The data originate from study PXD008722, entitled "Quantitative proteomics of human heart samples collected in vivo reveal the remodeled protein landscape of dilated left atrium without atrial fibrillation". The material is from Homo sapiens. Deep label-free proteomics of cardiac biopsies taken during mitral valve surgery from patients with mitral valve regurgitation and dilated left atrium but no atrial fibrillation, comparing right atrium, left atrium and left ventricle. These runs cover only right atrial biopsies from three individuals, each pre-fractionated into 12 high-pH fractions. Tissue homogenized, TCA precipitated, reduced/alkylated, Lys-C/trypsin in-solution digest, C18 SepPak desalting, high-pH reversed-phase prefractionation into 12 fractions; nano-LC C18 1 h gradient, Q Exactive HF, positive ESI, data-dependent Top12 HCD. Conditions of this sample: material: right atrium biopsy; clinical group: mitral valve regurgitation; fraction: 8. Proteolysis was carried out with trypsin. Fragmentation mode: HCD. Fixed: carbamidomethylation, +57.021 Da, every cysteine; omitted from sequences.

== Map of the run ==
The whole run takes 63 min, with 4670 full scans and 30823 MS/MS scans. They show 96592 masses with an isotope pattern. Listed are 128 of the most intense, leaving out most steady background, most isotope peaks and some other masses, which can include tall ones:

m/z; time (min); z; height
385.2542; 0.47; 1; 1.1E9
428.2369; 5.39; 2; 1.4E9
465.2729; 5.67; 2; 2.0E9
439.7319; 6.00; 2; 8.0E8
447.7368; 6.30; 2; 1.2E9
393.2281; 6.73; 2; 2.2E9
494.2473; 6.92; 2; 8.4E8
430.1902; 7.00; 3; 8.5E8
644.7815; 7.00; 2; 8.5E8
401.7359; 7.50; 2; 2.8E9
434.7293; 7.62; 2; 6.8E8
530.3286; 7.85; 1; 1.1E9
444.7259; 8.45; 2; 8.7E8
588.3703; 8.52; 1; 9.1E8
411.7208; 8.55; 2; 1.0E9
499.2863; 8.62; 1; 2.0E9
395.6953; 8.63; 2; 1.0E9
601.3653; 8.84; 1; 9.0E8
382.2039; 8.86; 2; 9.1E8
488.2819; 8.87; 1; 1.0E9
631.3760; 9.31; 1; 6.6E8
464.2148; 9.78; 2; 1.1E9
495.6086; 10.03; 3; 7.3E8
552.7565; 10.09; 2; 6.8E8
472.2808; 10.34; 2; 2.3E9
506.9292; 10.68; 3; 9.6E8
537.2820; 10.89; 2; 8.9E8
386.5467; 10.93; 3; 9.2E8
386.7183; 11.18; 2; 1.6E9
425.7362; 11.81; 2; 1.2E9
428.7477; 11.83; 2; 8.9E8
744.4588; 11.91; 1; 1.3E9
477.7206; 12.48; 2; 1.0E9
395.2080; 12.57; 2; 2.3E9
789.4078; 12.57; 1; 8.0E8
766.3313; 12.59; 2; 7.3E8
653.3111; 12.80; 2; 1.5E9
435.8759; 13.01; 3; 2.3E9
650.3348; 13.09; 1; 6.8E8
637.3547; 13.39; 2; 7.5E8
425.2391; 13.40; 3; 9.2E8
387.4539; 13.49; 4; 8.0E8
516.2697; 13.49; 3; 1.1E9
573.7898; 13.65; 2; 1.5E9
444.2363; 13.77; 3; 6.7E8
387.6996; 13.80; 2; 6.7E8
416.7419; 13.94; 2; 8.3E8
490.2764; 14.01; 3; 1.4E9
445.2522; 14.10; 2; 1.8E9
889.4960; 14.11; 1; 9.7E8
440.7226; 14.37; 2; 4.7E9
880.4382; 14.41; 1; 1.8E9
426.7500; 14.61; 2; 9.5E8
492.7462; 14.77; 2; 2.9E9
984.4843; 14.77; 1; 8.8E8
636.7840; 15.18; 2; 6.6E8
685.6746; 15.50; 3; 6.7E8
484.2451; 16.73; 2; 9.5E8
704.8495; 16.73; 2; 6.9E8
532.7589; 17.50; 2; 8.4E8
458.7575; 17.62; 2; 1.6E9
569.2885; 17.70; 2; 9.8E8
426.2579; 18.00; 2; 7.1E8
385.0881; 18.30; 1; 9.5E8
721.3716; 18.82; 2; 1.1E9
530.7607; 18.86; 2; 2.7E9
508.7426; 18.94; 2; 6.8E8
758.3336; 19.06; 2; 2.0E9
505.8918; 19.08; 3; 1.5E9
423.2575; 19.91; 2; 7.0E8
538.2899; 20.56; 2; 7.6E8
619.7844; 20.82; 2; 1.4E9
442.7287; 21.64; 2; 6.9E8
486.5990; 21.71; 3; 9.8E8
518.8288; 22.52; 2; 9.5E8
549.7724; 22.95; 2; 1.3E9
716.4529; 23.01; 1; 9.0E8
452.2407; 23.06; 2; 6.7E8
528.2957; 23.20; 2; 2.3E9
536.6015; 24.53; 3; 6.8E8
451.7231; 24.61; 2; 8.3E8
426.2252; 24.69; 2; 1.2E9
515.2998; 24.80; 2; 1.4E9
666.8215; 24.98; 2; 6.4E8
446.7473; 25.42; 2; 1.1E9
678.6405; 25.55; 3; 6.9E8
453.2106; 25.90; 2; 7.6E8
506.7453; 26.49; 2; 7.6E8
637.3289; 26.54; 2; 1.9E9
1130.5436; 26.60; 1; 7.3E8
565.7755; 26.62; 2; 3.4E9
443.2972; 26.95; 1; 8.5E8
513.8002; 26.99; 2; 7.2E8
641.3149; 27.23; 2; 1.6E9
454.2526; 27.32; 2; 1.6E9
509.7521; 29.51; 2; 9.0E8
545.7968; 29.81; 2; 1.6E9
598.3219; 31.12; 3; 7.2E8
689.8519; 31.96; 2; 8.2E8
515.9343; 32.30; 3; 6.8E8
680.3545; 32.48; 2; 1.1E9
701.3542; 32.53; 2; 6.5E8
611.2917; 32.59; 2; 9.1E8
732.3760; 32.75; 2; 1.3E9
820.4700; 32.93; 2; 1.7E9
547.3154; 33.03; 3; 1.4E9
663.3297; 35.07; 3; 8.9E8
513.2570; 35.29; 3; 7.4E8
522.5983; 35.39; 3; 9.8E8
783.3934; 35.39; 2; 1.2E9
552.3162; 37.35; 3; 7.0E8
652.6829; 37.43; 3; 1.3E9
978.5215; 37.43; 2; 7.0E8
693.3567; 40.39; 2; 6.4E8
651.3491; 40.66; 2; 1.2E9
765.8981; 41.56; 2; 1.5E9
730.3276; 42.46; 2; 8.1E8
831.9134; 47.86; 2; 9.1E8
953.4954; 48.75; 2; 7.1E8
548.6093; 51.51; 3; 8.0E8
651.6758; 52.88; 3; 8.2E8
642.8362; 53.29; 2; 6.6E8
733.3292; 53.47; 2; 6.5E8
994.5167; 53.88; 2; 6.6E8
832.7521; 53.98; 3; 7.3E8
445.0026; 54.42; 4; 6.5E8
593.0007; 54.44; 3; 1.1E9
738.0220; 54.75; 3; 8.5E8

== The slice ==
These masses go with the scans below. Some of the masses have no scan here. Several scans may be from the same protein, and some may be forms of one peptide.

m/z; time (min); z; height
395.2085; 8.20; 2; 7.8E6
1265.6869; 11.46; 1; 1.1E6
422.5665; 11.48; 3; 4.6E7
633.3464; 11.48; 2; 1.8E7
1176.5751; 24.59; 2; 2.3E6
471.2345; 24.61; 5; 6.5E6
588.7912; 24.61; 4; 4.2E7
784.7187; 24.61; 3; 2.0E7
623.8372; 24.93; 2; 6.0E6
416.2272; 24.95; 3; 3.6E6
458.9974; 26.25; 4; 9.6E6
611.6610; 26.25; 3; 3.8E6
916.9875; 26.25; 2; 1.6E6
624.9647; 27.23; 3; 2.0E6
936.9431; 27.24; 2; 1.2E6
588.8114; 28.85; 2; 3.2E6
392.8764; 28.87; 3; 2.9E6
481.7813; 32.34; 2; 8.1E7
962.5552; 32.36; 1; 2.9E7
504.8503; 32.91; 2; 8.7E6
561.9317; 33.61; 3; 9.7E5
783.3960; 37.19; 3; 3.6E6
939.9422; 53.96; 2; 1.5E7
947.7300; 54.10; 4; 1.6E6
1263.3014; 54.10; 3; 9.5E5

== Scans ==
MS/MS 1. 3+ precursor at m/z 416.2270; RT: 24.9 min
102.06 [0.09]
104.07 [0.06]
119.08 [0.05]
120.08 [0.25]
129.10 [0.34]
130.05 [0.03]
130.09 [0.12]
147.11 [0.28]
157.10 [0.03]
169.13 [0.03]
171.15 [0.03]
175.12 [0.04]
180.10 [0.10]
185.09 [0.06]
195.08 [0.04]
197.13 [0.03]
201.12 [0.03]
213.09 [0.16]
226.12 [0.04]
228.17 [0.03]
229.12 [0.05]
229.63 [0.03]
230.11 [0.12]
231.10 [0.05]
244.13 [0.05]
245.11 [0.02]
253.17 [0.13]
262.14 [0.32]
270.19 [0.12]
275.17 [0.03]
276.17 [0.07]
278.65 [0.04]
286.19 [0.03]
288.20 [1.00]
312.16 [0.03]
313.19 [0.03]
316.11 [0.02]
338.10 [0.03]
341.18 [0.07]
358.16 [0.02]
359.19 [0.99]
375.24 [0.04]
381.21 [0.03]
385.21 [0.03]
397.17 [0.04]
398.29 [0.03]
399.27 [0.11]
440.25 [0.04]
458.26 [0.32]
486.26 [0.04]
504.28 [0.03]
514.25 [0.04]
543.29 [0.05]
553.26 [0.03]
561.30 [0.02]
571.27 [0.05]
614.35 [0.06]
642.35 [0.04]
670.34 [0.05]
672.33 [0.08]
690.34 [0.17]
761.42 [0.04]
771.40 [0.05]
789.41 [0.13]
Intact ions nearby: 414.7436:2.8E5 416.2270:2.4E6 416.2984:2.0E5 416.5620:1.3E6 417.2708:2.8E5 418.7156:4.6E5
Candidate: FKVEEGVVPDK (prob. 0.99)
Protein: Titin (TTN, Q8WZ42)
Assignments: 147.11 -> y1; 262.14 -> y2; 359.19 -> y3; 180.10 -> y3++; 458.26 -> y4; 229.63 -> y4++; 614.35 -> y6; 486.26 -> y9++; 276.17 -> b2; 375.24 -> b3; 504.28 -> b4; 690.34 -> b6; 789.41 -> b7; 129.10 -> y1-H2O; 130.09 -> y1-NH3; 244.13 -> y2-H2O; 245.11 -> y2-NH3; 341.18 -> y3-H2O; 440.25 -> y4-H2O; 672.33 -> b6-H2O; 771.40 -> b7-H2O; 761.42 -> a7; 157.10 -> int. GV; 169.13 -> int. VP-CO; 185.09 -> int. PD-CO; 197.13 -> int. VP; 201.12 -> int. VE-CO; 213.09 -> int. PD; 228.17 -> int. KV; 229.12 -> int. VE; 312.16 -> int. VPD; 316.11 -> int. EEG; 358.16 -> int. VEE; 385.21 -> int. EGVV; 102.06 -> imm E; 120.08 -> imm F

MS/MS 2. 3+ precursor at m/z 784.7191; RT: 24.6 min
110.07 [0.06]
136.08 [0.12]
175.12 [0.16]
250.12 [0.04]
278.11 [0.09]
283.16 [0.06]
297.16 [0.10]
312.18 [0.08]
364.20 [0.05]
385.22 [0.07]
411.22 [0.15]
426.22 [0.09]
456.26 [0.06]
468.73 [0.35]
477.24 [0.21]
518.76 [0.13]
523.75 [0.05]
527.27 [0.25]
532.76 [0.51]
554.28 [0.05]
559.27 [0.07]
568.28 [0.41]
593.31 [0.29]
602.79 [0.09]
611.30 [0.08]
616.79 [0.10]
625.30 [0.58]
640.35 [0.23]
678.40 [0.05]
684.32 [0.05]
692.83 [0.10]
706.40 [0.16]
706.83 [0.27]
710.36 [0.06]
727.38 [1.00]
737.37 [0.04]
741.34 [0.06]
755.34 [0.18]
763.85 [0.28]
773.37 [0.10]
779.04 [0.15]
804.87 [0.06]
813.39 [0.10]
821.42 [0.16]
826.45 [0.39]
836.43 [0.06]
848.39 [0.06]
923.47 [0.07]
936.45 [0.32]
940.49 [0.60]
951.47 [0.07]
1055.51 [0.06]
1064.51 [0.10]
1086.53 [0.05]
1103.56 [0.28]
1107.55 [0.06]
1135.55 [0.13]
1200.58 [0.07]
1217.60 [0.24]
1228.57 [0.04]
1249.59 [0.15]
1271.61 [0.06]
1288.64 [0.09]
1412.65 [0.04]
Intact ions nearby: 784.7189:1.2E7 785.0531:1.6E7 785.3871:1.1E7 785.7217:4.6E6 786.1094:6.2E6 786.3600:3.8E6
Candidate: IRDAHLDDQANYNVSLTNHR (prob. 0.99)
Protein: Titin (TTN, Q8WZ42)
Assignments: 175.12 -> y1; 312.18 -> y2; 426.22 -> y3; 527.27 -> y4; 640.35 -> y5; 727.38 -> y6; 364.20 -> y6++; 826.45 -> y7; 940.49 -> y8; 1103.56 -> y9; 1217.60 -> y10; 1288.64 -> y11; 385.22 -> b3; 456.26 -> b4; 593.31 -> b5; 297.16 -> b5++; 706.40 -> b6; 821.42 -> b7; 411.22 -> b7++; 936.45 -> b8; 468.73 -> b8++; 1064.51 -> b9; 532.76 -> b9++; 1135.55 -> b10; 568.28 -> b10++; 1249.59 -> b11; 625.30 -> b11++; 1412.65 -> b12; 706.83 -> b12++; 763.85 -> b13++; 813.39 -> b14++; 710.36 -> y6-NH3; 923.47 -> y8-NH3; 1086.53 -> y9-NH3; 1200.58 -> y10-NH3; 1271.61 -> y11-NH3; 523.75 -> b9-H2O++; 559.27 -> b10-H2O++; 616.79 -> b11-NH3++; 755.34 -> b13-NH3++; 804.87 -> b14-NH3++; 848.39 -> b15-NH3++; 678.40 -> a6; 1107.55 -> a10; 779.04 -> prec-NH3+++; 250.12 -> int. NY-CO; 278.11 -> int. NY; 110.07 -> imm H; 136.08 -> imm Y

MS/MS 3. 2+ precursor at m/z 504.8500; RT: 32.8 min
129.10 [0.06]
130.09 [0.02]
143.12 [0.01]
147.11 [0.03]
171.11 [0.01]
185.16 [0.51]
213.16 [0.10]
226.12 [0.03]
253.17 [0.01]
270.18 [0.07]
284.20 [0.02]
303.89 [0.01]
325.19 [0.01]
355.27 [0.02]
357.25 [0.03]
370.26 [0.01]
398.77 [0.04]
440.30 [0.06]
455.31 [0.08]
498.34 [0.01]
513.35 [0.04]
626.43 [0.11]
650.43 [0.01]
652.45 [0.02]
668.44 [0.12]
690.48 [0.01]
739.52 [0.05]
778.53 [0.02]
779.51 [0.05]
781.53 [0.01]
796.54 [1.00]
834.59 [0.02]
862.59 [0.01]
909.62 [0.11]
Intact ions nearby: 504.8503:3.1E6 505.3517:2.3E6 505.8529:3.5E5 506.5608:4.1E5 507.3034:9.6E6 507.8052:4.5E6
Candidate: VIGLLRPLK (prob. 0.99)
Protein: Titin (TTN, Q8WZ42)
Assignments: 147.11 -> y1; 357.25 -> y3; 513.35 -> y4; 626.43 -> y5; 739.52 -> y6; 370.26 -> y6++; 796.54 -> y7; 398.77 -> y7++; 909.62 -> y8; 455.31 -> y8++; 213.16 -> b2; 270.18 -> b3; 652.45 -> b6; 862.59 -> b8; 129.10 -> y1-H2O; 130.09 -> y1-NH3; 779.51 -> y7-NH3; 185.16 -> a2; 834.59 -> a8; 143.12 -> int. IG-CO; 171.11 -> int. IG; 284.20 -> int. IGL; 440.30 -> int. GLLR

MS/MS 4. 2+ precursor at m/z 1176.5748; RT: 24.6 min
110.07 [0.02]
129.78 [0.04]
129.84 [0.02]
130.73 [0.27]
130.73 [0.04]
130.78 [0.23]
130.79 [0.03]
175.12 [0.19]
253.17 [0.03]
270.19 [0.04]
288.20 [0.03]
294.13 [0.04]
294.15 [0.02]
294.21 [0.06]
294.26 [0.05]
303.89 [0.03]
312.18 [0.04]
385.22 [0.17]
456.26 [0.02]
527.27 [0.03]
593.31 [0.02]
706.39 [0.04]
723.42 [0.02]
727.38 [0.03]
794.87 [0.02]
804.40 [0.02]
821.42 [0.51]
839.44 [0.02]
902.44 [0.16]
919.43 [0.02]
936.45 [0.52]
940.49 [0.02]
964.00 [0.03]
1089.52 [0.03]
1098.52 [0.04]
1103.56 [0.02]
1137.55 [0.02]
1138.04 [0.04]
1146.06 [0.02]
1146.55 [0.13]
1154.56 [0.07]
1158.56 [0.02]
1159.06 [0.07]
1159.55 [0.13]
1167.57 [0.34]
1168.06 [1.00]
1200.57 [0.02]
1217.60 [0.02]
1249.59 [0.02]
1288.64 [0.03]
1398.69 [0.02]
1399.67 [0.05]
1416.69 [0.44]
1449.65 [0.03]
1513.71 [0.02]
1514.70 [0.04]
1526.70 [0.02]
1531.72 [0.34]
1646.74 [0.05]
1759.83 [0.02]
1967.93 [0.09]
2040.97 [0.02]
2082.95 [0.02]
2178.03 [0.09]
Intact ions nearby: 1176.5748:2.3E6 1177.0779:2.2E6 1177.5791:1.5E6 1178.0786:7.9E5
Same neutral mass as scan 2, in a different charge state and at about the same time. Shared peaks include that scan's y1, y2, y4, y6, y8, y9, y10 and y11.
Candidate: IRDAHLDDQANYNVSLTNHR (prob. 0.98)
Protein: Titin (TTN, Q8WZ42)
Assignments: 175.12 -> y1; 312.18 -> y2; 527.27 -> y4; 727.38 -> y6; 940.49 -> y8; 1103.56 -> y9; 1217.60 -> y10; 1288.64 -> y11; 1416.69 -> y12; 1531.72 -> y13; 1646.74 -> y14; 1759.83 -> y15; 1967.93 -> y17; 2082.95 -> y18; 270.19 -> b2; 385.22 -> b3; 456.26 -> b4; 593.31 -> b5; 706.39 -> b6; 821.42 -> b7; 936.45 -> b8; 1249.59 -> b11; 1526.70 -> b13; 2040.97 -> b18; 2178.03 -> b19; 1089.52 -> b19++; 1200.57 -> y10-NH3; 1398.69 -> y12-H2O; 1399.67 -> y12-NH3; 1513.71 -> y13-H2O; 1514.70 -> y13-NH3; 253.17 -> b2-NH3; 804.40 -> b7-NH3; 919.43 -> b8-NH3; 1167.57 -> prec-H2O++; 1168.06 -> prec-NH3++; 110.07 -> imm H

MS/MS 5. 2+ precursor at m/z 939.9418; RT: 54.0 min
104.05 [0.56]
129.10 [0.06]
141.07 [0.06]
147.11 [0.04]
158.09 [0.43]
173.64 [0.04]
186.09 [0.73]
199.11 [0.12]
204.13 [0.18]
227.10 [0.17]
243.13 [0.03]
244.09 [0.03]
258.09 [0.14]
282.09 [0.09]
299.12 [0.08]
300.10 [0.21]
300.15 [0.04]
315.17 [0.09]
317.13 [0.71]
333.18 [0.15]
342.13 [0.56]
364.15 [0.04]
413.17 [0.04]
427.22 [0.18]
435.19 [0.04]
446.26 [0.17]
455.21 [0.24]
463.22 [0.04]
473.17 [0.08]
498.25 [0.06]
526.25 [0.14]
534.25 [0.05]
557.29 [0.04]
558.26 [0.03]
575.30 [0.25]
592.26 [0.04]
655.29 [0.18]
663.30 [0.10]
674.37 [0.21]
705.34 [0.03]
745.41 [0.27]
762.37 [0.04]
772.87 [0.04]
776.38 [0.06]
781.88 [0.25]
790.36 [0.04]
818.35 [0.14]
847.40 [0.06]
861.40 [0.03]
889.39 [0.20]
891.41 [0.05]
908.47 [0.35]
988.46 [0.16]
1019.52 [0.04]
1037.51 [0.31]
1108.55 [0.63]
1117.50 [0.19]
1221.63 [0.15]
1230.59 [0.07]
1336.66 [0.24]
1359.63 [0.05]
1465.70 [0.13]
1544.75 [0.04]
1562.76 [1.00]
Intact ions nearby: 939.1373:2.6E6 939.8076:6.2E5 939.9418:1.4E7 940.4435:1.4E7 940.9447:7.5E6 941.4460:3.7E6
Candidate: NAMPEDIAEYAVEIEGK (prob. 0.99)
Protein: Titin (TTN, Q8WZ42)
Assignments: 147.11 -> y1; 204.13 -> y2; 333.18 -> y3; 446.26 -> y4; 575.30 -> y5; 674.37 -> y6; 745.41 -> y7; 908.47 -> y8; 1037.51 -> y9; 1108.55 -> y10; 1221.63 -> y11; 1336.66 -> y12; 1465.70 -> y13; 1562.76 -> y14; 781.88 -> y14++; 847.40 -> y15++; 186.09 -> b2; 317.13 -> b3; 129.10 -> y1-H2O; 315.17 -> y3-H2O; 557.29 -> y5-H2O; 1544.75 -> y14-H2O; 772.87 -> y14-H2O++; 299.12 -> b3-H2O; 300.10 -> b3-NH3; 158.09 -> a2; 199.11 -> int. PE-CO; 227.10 -> int. PE; 243.13 -> int. EI; 300.15 -> int. DIA; 342.13 -> int. PED; 364.15 -> int. AEY; 435.19 -> int. AEYA; 455.21 -> int. PEDI; 463.22 -> int. EYAV; 473.17 -> int. MPED; 526.25 -> int. PEDIA; 655.29 -> int. PEDIAE; 104.05 -> imm M

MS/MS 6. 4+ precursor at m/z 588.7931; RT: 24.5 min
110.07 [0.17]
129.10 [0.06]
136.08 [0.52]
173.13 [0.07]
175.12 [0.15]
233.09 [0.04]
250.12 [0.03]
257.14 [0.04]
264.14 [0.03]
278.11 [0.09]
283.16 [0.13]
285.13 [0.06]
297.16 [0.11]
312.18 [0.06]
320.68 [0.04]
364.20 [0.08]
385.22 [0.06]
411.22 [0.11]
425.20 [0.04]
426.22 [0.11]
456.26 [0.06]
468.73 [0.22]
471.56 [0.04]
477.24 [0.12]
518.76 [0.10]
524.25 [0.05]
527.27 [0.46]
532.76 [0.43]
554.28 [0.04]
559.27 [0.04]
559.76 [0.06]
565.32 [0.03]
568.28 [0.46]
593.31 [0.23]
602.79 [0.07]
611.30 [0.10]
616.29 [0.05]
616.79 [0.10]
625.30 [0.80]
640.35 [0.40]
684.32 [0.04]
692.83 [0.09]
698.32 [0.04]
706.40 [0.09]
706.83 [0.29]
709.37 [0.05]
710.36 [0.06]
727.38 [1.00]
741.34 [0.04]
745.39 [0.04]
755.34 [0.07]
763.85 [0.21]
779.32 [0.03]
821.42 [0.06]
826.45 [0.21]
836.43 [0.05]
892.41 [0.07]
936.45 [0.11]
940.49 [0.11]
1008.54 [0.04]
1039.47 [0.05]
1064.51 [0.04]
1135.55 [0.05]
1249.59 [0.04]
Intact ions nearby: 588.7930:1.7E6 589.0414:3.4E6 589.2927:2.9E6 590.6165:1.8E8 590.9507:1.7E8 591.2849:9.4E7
Same neutral mass as scan 2, in a different charge state and at about the same time. Shared peaks include that scan's y2, y3, y4, y5, y6, y6++, y7 and y8.
Candidate: IRDAHLDDQANYNVSLTNHR (prob. 0.99)
Protein: Titin (TTN, Q8WZ42)
Assignments: 175.12 -> y1; 312.18 -> y2; 426.22 -> y3; 527.27 -> y4; 264.14 -> y4++; 640.35 -> y5; 320.68 -> y5++; 727.38 -> y6; 364.20 -> y6++; 826.45 -> y7; 940.49 -> y8; 385.22 -> b3; 456.26 -> b4; 593.31 -> b5; 297.16 -> b5++; 706.40 -> b6; 821.42 -> b7; 411.22 -> b7++; 936.45 -> b8; 468.73 -> b8++; 1064.51 -> b9; 532.76 -> b9++; 1135.55 -> b10; 568.28 -> b10++; 1249.59 -> b11; 625.30 -> b11++; 706.83 -> b12++; 471.56 -> b12+++; 763.85 -> b13++; 709.37 -> y6-H2O; 710.36 -> y6-NH3; 524.25 -> b9-NH3++; 559.27 -> b10-H2O++; 559.76 -> b10-NH3++; 616.29 -> b11-H2O++; 616.79 -> b11-NH3++; 698.32 -> b12-NH3++; 755.34 -> b13-NH3++; 565.32 -> a5; 250.12 -> int. NY-CO; 278.11 -> int. NY; 110.07 -> imm H; 136.08 -> imm Y

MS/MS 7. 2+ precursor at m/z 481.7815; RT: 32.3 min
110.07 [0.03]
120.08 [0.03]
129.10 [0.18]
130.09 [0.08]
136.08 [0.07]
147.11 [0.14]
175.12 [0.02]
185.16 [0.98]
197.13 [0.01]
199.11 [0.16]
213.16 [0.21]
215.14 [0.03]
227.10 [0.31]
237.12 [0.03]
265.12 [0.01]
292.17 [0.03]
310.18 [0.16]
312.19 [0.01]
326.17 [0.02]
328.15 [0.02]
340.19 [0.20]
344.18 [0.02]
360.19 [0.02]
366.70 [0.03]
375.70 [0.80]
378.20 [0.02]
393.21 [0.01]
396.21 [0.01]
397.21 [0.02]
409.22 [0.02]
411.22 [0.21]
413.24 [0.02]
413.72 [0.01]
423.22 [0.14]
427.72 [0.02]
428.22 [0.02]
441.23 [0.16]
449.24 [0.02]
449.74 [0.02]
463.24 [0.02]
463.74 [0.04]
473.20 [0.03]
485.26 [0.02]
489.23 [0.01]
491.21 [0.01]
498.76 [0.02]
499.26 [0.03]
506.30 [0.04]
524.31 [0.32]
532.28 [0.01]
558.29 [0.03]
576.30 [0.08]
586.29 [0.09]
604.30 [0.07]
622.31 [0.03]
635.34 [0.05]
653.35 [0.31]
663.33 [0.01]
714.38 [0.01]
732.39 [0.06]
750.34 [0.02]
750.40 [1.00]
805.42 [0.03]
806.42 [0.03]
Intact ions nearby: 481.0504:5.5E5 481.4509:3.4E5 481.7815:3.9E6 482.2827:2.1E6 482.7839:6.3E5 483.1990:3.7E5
Candidate: LVPELTYK (prob. 0.99)
Protein: Titin (TTN, Q8WZ42)
Assignments: 147.11 -> y1; 310.18 -> y2; 411.22 -> y3; 524.31 -> y4; 653.35 -> y5; 750.40 -> y6; 375.70 -> y6++; 213.16 -> b2; 129.10 -> y1-H2O; 130.09 -> y1-NH3; 292.17 -> y2-H2O; 393.21 -> y3-H2O; 506.30 -> y4-H2O; 635.34 -> y5-H2O; 732.39 -> y6-H2O; 366.70 -> y6-H2O++; 185.16 -> a2; 197.13 -> int. VP; 199.11 -> int. PE-CO; 215.14 -> int. LT; 227.10 -> int. PE; 237.12 -> int. TY-CO; 265.12 -> int. TY; 326.17 -> int. VPE; 340.19 -> int. PEL; 344.18 -> int. ELT; 360.19 -> int. LTY-H2O; 378.20 -> int. LTY; 441.23 -> int. PELT; 604.30 -> int. PELTY; 136.08 -> imm Y

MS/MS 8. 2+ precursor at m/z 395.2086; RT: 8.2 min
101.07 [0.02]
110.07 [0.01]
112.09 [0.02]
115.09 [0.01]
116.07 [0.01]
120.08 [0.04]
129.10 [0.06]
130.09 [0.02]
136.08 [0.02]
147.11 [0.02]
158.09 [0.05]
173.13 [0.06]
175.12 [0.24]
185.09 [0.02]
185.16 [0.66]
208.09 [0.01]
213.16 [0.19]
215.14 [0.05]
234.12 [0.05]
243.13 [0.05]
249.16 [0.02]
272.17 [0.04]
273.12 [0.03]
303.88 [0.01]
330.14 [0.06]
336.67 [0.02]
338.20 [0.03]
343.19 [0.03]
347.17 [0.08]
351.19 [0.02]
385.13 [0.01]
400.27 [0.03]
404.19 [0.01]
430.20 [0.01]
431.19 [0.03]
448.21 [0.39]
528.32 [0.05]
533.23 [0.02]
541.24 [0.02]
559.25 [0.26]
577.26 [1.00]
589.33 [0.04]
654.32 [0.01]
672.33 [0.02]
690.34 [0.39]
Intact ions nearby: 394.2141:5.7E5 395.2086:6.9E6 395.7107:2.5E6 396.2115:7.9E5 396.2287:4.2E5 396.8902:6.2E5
Candidate: VLETGDR (prob. 0.99)
Protein: Titin (TTN, Q8WZ42)
Assignments: 175.12 -> y1; 347.17 -> y3; 448.21 -> y4; 577.26 -> y5; 690.34 -> y6; 213.16 -> b2; 158.09 -> y1-NH3; 273.12 -> y2-NH3; 330.14 -> y3-NH3; 430.20 -> y4-H2O; 431.19 -> y4-NH3; 559.25 -> y5-H2O; 672.33 -> y6-H2O; 336.67 -> y6-H2O++; 185.16 -> a2; 215.14 -> int. LE-CO; 243.13 -> int. LE; 112.09 -> imm R-NH3

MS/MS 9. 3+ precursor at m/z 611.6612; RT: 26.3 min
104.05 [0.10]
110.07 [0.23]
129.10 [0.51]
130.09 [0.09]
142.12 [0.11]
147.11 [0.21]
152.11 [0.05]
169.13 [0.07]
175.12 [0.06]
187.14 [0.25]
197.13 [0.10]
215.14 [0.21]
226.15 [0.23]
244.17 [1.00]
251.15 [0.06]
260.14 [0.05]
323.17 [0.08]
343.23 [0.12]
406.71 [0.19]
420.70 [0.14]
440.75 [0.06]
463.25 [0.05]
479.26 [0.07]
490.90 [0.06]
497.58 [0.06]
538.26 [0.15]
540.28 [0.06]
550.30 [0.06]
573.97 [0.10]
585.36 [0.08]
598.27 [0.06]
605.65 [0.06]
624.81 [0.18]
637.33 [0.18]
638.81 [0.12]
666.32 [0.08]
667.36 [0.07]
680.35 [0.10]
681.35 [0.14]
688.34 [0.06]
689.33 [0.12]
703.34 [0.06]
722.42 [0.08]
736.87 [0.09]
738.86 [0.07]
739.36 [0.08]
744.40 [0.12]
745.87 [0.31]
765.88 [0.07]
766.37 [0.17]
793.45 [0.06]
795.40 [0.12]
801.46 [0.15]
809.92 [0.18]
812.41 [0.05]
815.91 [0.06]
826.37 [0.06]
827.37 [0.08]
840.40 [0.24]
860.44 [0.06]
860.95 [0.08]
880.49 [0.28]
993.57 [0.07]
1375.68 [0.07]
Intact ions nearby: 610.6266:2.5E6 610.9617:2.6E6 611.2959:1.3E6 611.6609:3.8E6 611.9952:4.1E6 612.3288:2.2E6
Candidate: LTMKNDHISAHLEVPK (prob. 0.99)
Protein: Titin (TTN, Q8WZ42)
Assignments: 147.11 -> y1; 244.17 -> y2; 343.23 -> y3; 585.36 -> y5; 722.42 -> y6; 793.45 -> y7; 880.49 -> y8; 440.75 -> y8++; 993.57 -> y9; 680.35 -> y12++; 744.40 -> y13++; 809.92 -> y14++; 540.28 -> y14+++; 860.44 -> y15++; 573.97 -> y15+++; 215.14 -> b2; 703.34 -> b6; 840.40 -> b7; 420.70 -> b7++; 624.81 -> b11++; 681.35 -> b12++; 745.87 -> b13++; 795.40 -> b14++; 129.10 -> y1-H2O; 130.09 -> y1-NH3; 226.15 -> y2-H2O; 197.13 -> b2-H2O; 736.87 -> b13-H2O++; 187.14 -> a2; 812.41 -> a7; 605.65 -> prec-H2O+++; 251.15 -> int. HI; 260.14 -> int. MK; 479.26 -> int. HLEV; 104.05 -> imm M; 110.07 -> imm H; 860.95 -> y15++ isotope

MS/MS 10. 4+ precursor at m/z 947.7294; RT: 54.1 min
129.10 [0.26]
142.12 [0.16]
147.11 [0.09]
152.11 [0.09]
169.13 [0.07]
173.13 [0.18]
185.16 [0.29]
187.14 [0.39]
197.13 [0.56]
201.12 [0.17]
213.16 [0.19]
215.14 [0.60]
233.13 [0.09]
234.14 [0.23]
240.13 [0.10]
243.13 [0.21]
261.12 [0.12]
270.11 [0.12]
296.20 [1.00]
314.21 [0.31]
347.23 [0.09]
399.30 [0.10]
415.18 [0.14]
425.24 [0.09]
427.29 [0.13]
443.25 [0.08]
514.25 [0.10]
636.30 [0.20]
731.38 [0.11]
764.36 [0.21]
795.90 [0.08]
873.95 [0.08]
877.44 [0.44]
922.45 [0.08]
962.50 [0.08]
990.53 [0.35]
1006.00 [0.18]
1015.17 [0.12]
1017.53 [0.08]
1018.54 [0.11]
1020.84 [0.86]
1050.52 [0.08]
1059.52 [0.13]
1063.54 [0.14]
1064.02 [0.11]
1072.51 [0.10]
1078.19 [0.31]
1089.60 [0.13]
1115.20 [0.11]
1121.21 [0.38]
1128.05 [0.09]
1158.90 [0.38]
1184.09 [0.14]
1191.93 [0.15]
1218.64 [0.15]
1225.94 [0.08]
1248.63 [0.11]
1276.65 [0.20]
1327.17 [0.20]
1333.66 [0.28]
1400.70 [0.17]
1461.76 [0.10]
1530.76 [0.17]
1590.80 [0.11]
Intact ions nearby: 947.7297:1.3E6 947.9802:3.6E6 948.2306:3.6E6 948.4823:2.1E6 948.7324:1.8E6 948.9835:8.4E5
Candidate: LTVLEGDPYFTGKLQDYTGVEKDEVILQCEISK (prob. 0.99)
Protein: Titin (TTN, Q8WZ42)
Assignments: 147.11 -> y1; 234.14 -> y2; 347.23 -> y3; 636.30 -> y5; 764.36 -> y6; 877.44 -> y7; 990.53 -> y8; 1089.60 -> y9; 1218.64 -> y10; 1333.66 -> y11; 1461.76 -> y12; 731.38 -> y12++; 1590.80 -> y13; 795.90 -> y13++; 873.95 -> y15++; 1006.00 -> y17++; 1184.09 -> y20++; 1276.65 -> y22++; 1327.17 -> y23++; 1400.70 -> y24++; 1530.76 -> y26++; 1020.84 -> y26+++; 1078.19 -> y28+++; 1121.21 -> y29+++; 1158.90 -> y30+++; 1191.93 -> y31+++; 215.14 -> b2; 314.21 -> b3; 427.29 -> b4; 129.10 -> y1-H2O; 197.13 -> b2-H2O; 296.20 -> b3-H2O; 187.14 -> a2; 399.30 -> a4; 173.13 -> int. TV-CO; 185.16 -> int. VL-CO; 201.12 -> int. TV; 213.16 -> int. VL; 233.13 -> int. PY-CO; 243.13 -> int. LE; 261.12 -> int. PY; 270.11 -> int. GDP; 415.18 -> int. LEGD; 443.25 -> int. TVLE

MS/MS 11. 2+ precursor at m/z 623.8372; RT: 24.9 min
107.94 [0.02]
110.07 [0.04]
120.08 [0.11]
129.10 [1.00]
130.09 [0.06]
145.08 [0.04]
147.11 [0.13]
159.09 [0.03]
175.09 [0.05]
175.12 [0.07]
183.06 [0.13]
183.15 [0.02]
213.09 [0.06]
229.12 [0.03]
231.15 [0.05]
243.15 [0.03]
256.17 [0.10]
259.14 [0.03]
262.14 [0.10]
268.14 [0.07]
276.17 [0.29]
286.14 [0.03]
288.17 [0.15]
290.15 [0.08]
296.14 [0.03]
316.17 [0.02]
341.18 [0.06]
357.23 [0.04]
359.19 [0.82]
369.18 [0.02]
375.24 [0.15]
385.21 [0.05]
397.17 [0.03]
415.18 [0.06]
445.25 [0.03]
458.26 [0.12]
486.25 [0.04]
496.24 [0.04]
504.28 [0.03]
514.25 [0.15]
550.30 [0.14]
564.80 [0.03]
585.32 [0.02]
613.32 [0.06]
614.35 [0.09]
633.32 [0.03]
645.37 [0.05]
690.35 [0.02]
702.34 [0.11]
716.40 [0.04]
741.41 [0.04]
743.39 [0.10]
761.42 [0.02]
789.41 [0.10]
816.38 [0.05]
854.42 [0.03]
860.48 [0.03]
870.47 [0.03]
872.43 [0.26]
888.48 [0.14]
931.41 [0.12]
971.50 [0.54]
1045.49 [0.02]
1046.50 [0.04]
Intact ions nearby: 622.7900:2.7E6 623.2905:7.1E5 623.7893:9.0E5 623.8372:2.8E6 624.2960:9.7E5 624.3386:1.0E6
The same neutral mass as scan 1, in a different charge state and at about the same time. Recurring here: scan 1's b6, b7, y1, y2, y3, y4, y6 and y9++.
Candidate: FKVEEGVVPDK (prob. 0.99)
Protein: Titin (TTN, Q8WZ42)
Assignments: 147.11 -> y1; 262.14 -> y2; 359.19 -> y3; 458.26 -> y4; 614.35 -> y6; 743.39 -> y7; 872.43 -> y8; 971.50 -> y9; 486.25 -> y9++; 550.30 -> y10++; 276.17 -> b2; 375.24 -> b3; 504.28 -> b4; 633.32 -> b5; 690.35 -> b6; 789.41 -> b7; 888.48 -> b8; 129.10 -> y1-H2O; 130.09 -> y1-NH3; 341.18 -> y3-H2O; 854.42 -> y8-H2O; 259.14 -> b2-NH3; 357.23 -> b3-H2O; 870.47 -> b8-H2O; 761.42 -> a7; 860.48 -> a8; 213.09 -> int. PD; 229.12 -> int. VE; 256.17 -> int. GVV; 286.14 -> int. EGV; 385.21 -> int. EGVV; 415.18 -> int. VEEG; 120.08 -> imm F

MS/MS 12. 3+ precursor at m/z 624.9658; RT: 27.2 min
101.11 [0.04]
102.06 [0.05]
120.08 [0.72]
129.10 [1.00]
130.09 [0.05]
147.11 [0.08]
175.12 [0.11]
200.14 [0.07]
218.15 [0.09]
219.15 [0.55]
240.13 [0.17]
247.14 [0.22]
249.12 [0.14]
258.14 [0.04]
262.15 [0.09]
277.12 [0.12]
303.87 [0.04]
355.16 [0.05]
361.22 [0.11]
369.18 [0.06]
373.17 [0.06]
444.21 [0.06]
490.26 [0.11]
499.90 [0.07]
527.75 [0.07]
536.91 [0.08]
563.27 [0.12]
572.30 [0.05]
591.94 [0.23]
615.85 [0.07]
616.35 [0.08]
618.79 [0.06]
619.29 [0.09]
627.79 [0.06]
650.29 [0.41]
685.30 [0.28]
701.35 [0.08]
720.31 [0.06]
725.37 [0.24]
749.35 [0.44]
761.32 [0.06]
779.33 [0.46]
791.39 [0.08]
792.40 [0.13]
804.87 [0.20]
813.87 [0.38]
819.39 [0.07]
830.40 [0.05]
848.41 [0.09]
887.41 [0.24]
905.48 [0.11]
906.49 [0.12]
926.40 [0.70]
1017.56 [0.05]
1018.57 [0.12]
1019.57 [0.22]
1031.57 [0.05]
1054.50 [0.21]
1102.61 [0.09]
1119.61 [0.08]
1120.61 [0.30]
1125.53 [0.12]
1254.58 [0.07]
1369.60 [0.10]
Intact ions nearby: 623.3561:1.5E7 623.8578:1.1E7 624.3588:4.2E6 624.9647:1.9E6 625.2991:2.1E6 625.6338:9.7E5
Candidate: VFEKDEAKFECEVSR (prob. 0.99)
Protein: Titin (TTN, Q8WZ42)
Assignments: 175.12 -> y1; 262.15 -> y2; 361.22 -> y3; 490.26 -> y4; 650.29 -> y5; 779.33 -> y6; 926.40 -> y7; 1054.50 -> y8; 527.75 -> y8++; 1125.53 -> y9; 563.27 -> y9++; 1254.58 -> y10; 627.79 -> y10++; 1369.60 -> y11; 685.30 -> y11++; 749.35 -> y12++; 499.90 -> y12+++; 813.87 -> y13++; 887.41 -> y14++; 591.94 -> y14+++; 247.14 -> b2; 819.39 -> b7; 761.32 -> y6-H2O; 618.79 -> y10-H2O++; 804.87 -> y13-H2O++; 219.15 -> a2; 791.39 -> a7; 619.29 -> prec-NH3+++; 200.14 -> int. AK; 240.13 -> int. EK-H2O; 249.12 -> int. FE-CO; 258.14 -> int. EK; 277.12 -> int. FE; 355.16 -> int. EKD-H2O; 373.17 -> int. EKD; 444.21 -> int. KDEA; 101.11 -> imm K; 102.06 -> imm E; 120.08 -> imm F

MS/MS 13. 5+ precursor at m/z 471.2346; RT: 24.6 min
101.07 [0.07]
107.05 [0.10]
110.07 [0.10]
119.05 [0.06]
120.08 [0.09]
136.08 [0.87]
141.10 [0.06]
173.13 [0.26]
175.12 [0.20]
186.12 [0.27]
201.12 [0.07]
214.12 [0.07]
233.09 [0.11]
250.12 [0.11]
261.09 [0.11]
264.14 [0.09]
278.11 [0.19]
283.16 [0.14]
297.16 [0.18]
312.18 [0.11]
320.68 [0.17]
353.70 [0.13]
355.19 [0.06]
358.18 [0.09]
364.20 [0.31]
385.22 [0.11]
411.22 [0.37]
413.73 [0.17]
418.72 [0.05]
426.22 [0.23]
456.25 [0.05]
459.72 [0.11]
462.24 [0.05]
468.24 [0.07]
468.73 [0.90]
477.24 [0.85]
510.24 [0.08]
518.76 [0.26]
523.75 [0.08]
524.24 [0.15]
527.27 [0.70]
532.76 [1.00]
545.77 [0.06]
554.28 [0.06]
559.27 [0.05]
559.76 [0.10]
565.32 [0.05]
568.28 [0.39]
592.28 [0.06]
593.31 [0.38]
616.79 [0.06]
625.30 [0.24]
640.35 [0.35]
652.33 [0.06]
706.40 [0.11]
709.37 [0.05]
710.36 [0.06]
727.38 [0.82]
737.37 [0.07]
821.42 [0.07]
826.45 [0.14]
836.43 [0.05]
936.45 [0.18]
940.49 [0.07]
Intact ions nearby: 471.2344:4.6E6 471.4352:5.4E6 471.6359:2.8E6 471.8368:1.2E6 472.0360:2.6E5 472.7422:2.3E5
The same neutral mass as scan 2, at another charge and at about the same time. The peaks in common include that scan's y2, y3, y4, y5, y6, y6++, y7 and y8.
Candidate: IRDAHLDDQANYNVSLTNHR (prob. 0.99)
Protein: Titin (TTN, Q8WZ42)
Assignments: 175.12 -> y1; 312.18 -> y2; 426.22 -> y3; 527.27 -> y4; 264.14 -> y4++; 640.35 -> y5; 320.68 -> y5++; 727.38 -> y6; 364.20 -> y6++; 826.45 -> y7; 413.73 -> y7++; 940.49 -> y8; 385.22 -> b3; 456.25 -> b4; 593.31 -> b5; 297.16 -> b5++; 706.40 -> b6; 353.70 -> b6++; 821.42 -> b7; 411.22 -> b7++; 936.45 -> b8; 468.73 -> b8++; 532.76 -> b9++; 568.28 -> b10++; 625.30 -> b11++; 510.24 -> y4-NH3; 709.37 -> y6-H2O; 710.36 -> y6-NH3; 355.19 -> y6-H2O++; 462.24 -> y8-NH3++; 459.72 -> b8-H2O++; 523.75 -> b9-H2O++; 524.24 -> b9-NH3++; 559.27 -> b10-H2O++; 559.76 -> b10-NH3++; 616.79 -> b11-NH3++; 565.32 -> a5; 173.13 -> int. SL-CO; 186.12 -> int. NV-CO; 201.12 -> int. SL; 214.12 -> int. NV; 250.12 -> int. NY-CO; 278.11 -> int. NY; 101.07 -> imm Q; 110.07 -> imm H; 136.08 -> imm Y

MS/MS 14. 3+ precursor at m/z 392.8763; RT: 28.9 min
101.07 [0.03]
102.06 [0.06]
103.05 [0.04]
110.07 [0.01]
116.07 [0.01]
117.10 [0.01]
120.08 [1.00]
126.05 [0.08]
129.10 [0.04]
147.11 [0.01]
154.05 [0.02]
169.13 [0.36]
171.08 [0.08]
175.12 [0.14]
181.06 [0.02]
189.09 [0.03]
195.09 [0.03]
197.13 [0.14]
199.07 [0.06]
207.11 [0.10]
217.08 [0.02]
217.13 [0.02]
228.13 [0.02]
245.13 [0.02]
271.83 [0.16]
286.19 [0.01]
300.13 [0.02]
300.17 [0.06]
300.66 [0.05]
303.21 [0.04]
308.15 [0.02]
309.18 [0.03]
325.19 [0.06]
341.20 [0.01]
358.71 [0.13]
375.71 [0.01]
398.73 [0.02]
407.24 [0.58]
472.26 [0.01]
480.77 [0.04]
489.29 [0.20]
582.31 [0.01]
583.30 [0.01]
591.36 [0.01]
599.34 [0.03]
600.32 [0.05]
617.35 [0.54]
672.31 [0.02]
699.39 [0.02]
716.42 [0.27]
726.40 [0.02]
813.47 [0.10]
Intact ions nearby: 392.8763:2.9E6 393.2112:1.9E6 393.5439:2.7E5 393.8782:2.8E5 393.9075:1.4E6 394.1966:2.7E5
Candidate: ESFPVQWKR (prob. 0.99)
Protein: Titin (TTN, Q8WZ42)
Assignments: 175.12 -> y1; 303.21 -> y2; 489.29 -> y3; 617.35 -> y4; 309.18 -> y4++; 716.42 -> y5; 358.71 -> y5++; 813.47 -> y6; 407.24 -> y6++; 271.83 -> y6+++; 480.77 -> y7++; 217.08 -> b2; 286.19 -> y2-NH3; 472.26 -> y3-NH3; 599.34 -> y4-H2O; 600.32 -> y4-NH3; 300.66 -> y4-NH3++; 699.39 -> y5-NH3; 398.73 -> y6-NH3++; 199.07 -> b2-H2O; 102.06 -> a1; 189.09 -> a2; 169.13 -> int. PV-CO; 197.13 -> int. PV; 217.13 -> int. FP-CO; 228.13 -> int. VQ; 245.13 -> int. FP; 325.19 -> int. PVQ; 101.07 -> imm Q; 120.08 -> imm F

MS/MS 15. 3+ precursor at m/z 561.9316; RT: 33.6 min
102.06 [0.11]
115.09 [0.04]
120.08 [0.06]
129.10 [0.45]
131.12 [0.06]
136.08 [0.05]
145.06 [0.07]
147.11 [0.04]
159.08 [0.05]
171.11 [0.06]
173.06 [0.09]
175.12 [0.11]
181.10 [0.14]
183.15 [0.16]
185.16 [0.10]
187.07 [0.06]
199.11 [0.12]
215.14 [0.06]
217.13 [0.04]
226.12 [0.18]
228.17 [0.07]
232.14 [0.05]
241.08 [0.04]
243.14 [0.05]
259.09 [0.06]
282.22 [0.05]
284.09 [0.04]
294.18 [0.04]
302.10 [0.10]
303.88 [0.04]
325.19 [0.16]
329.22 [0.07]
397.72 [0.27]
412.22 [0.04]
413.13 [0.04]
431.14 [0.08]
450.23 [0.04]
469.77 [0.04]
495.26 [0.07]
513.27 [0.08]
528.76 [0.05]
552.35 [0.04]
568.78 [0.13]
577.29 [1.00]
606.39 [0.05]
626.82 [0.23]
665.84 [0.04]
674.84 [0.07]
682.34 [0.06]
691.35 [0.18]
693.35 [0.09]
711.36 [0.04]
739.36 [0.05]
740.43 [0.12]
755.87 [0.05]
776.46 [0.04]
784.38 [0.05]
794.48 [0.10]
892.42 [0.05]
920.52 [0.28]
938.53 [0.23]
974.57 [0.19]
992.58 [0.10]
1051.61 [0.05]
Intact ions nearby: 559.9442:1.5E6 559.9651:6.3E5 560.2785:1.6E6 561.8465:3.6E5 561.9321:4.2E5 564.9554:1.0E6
Candidate: N[Deamidated]GEEVPFDNRVSYR as its M+1 isotope (prob. 0.90)
Protein: Titin (TTN, Q8WZ42)
Assignments: 175.12 -> y1; 397.72 -> y6++; 528.76 -> y8++; 577.29 -> y9++; 626.82 -> y10++; 691.35 -> y11++; 755.87 -> y12++; 784.38 -> y13++; 173.06 -> b2; 302.10 -> b3; 431.14 -> b4; 892.42 -> y7-NH3; 568.78 -> y9-NH3++; 682.34 -> y11-H2O++; 284.09 -> b3-H2O; 413.13 -> b4-H2O; 145.06 -> a2; 102.06 -> imm E; 120.08 -> imm F; 136.08 -> imm Y

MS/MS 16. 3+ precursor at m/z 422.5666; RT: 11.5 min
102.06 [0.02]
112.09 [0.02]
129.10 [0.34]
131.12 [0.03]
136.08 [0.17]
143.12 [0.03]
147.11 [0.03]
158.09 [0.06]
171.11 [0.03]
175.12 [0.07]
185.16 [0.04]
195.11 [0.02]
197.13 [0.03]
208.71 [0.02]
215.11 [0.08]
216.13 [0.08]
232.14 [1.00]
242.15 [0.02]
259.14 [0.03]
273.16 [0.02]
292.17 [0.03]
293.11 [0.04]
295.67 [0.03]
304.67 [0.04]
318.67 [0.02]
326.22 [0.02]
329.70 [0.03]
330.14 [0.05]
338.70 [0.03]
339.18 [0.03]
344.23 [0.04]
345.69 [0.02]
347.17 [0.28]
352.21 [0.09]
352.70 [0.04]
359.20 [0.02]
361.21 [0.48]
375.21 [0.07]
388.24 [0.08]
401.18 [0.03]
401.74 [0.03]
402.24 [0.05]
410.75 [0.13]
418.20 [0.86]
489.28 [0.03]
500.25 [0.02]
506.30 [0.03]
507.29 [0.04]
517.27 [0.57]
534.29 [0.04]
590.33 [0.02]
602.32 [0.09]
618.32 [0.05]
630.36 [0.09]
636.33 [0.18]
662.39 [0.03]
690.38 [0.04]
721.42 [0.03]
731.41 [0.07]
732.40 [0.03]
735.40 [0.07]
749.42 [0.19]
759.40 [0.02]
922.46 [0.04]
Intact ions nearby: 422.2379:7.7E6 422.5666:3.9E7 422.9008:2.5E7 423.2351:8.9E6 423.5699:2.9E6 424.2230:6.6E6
Candidate: SKKYEIVADGR (prob. 0.99)
Protein: Titin (TTN, Q8WZ42)
Assignments: 175.12 -> y1; 232.14 -> y2; 347.17 -> y3; 418.20 -> y4; 517.27 -> y5; 259.14 -> y5++; 630.36 -> y6; 759.40 -> y7; 922.46 -> y8; 216.13 -> b2; 344.23 -> b3; 507.29 -> b4; 636.33 -> b5; 318.67 -> b5++; 749.42 -> b6; 375.21 -> b6++; 158.09 -> y1-NH3; 215.11 -> y2-NH3; 330.14 -> y3-NH3; 401.18 -> y4-NH3; 500.25 -> y5-NH3; 326.22 -> b3-H2O; 489.28 -> b4-H2O; 618.32 -> b5-H2O; 731.41 -> b6-H2O; 721.42 -> a6; 143.12 -> int. VA-CO; 171.11 -> int. VA; 292.17 -> int. KY; 293.11 -> int. YE; 534.29 -> int. KYEI; 102.06 -> imm E; 112.09 -> imm R-NH3; 136.08 -> imm Y

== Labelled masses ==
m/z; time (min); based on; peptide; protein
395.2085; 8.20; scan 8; VLETGDR; TTN
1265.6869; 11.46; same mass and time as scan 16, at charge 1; SKKYEIVADGR; TTN
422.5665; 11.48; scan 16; SKKYEIVADGR; TTN
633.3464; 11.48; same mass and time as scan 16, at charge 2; SKKYEIVADGR; TTN
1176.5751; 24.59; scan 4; IRDAHLDDQANYNVSLTNHR; TTN
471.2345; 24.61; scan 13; IRDAHLDDQANYNVSLTNHR; TTN
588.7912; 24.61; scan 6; IRDAHLDDQANYNVSLTNHR; TTN
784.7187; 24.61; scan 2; IRDAHLDDQANYNVSLTNHR; TTN
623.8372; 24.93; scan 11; FKVEEGVVPDK; TTN
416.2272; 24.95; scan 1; FKVEEGVVPDK; TTN
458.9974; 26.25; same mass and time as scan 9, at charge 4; LTMKNDHISAHLEVPK; TTN
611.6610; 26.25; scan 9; LTMKNDHISAHLEVPK; TTN
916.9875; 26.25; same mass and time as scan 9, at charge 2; LTMKNDHISAHLEVPK; TTN
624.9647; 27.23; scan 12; VFEKDEAKFECEVSR; TTN
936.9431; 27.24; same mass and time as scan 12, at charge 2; VFEKDEAKFECEVSR; TTN
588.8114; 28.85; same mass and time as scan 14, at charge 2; ESFPVQWKR; TTN
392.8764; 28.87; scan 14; ESFPVQWKR; TTN
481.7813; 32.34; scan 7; LVPELTYK; TTN
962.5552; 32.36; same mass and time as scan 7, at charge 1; LVPELTYK; TTN
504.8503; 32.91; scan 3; VIGLLRPLK; TTN
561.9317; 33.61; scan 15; N[Deamidated]GEEVPFDNRVSYR as its M+1 isotope; TTN
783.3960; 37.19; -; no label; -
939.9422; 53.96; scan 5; NAMPEDIAEYAVEIEGK; TTN
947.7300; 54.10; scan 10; LTVLEGDPYFTGKLQDYTGVEKDEVILQCEISK; TTN
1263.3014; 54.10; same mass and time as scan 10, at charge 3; LTVLEGDPYFTGKLQDYTGVEKDEVILQCEISK; TTN

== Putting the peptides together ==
- Scans 1, 2, 3, 4, 5, 6, 7, 8, 9, 10, 11, 12, 13, 14, 15 and 16: 12 peptides of Titin (TTN, Q8WZ42). These scans cover residues 12295-12311, 12778-12792, 12938-12970, 13122-13130, 13254-13264, 13505-13513, 13625-13644, 13696-13709, 14272-14279, 14361-14367, 15271-15281 and 15360-15375 of its 34350 residues.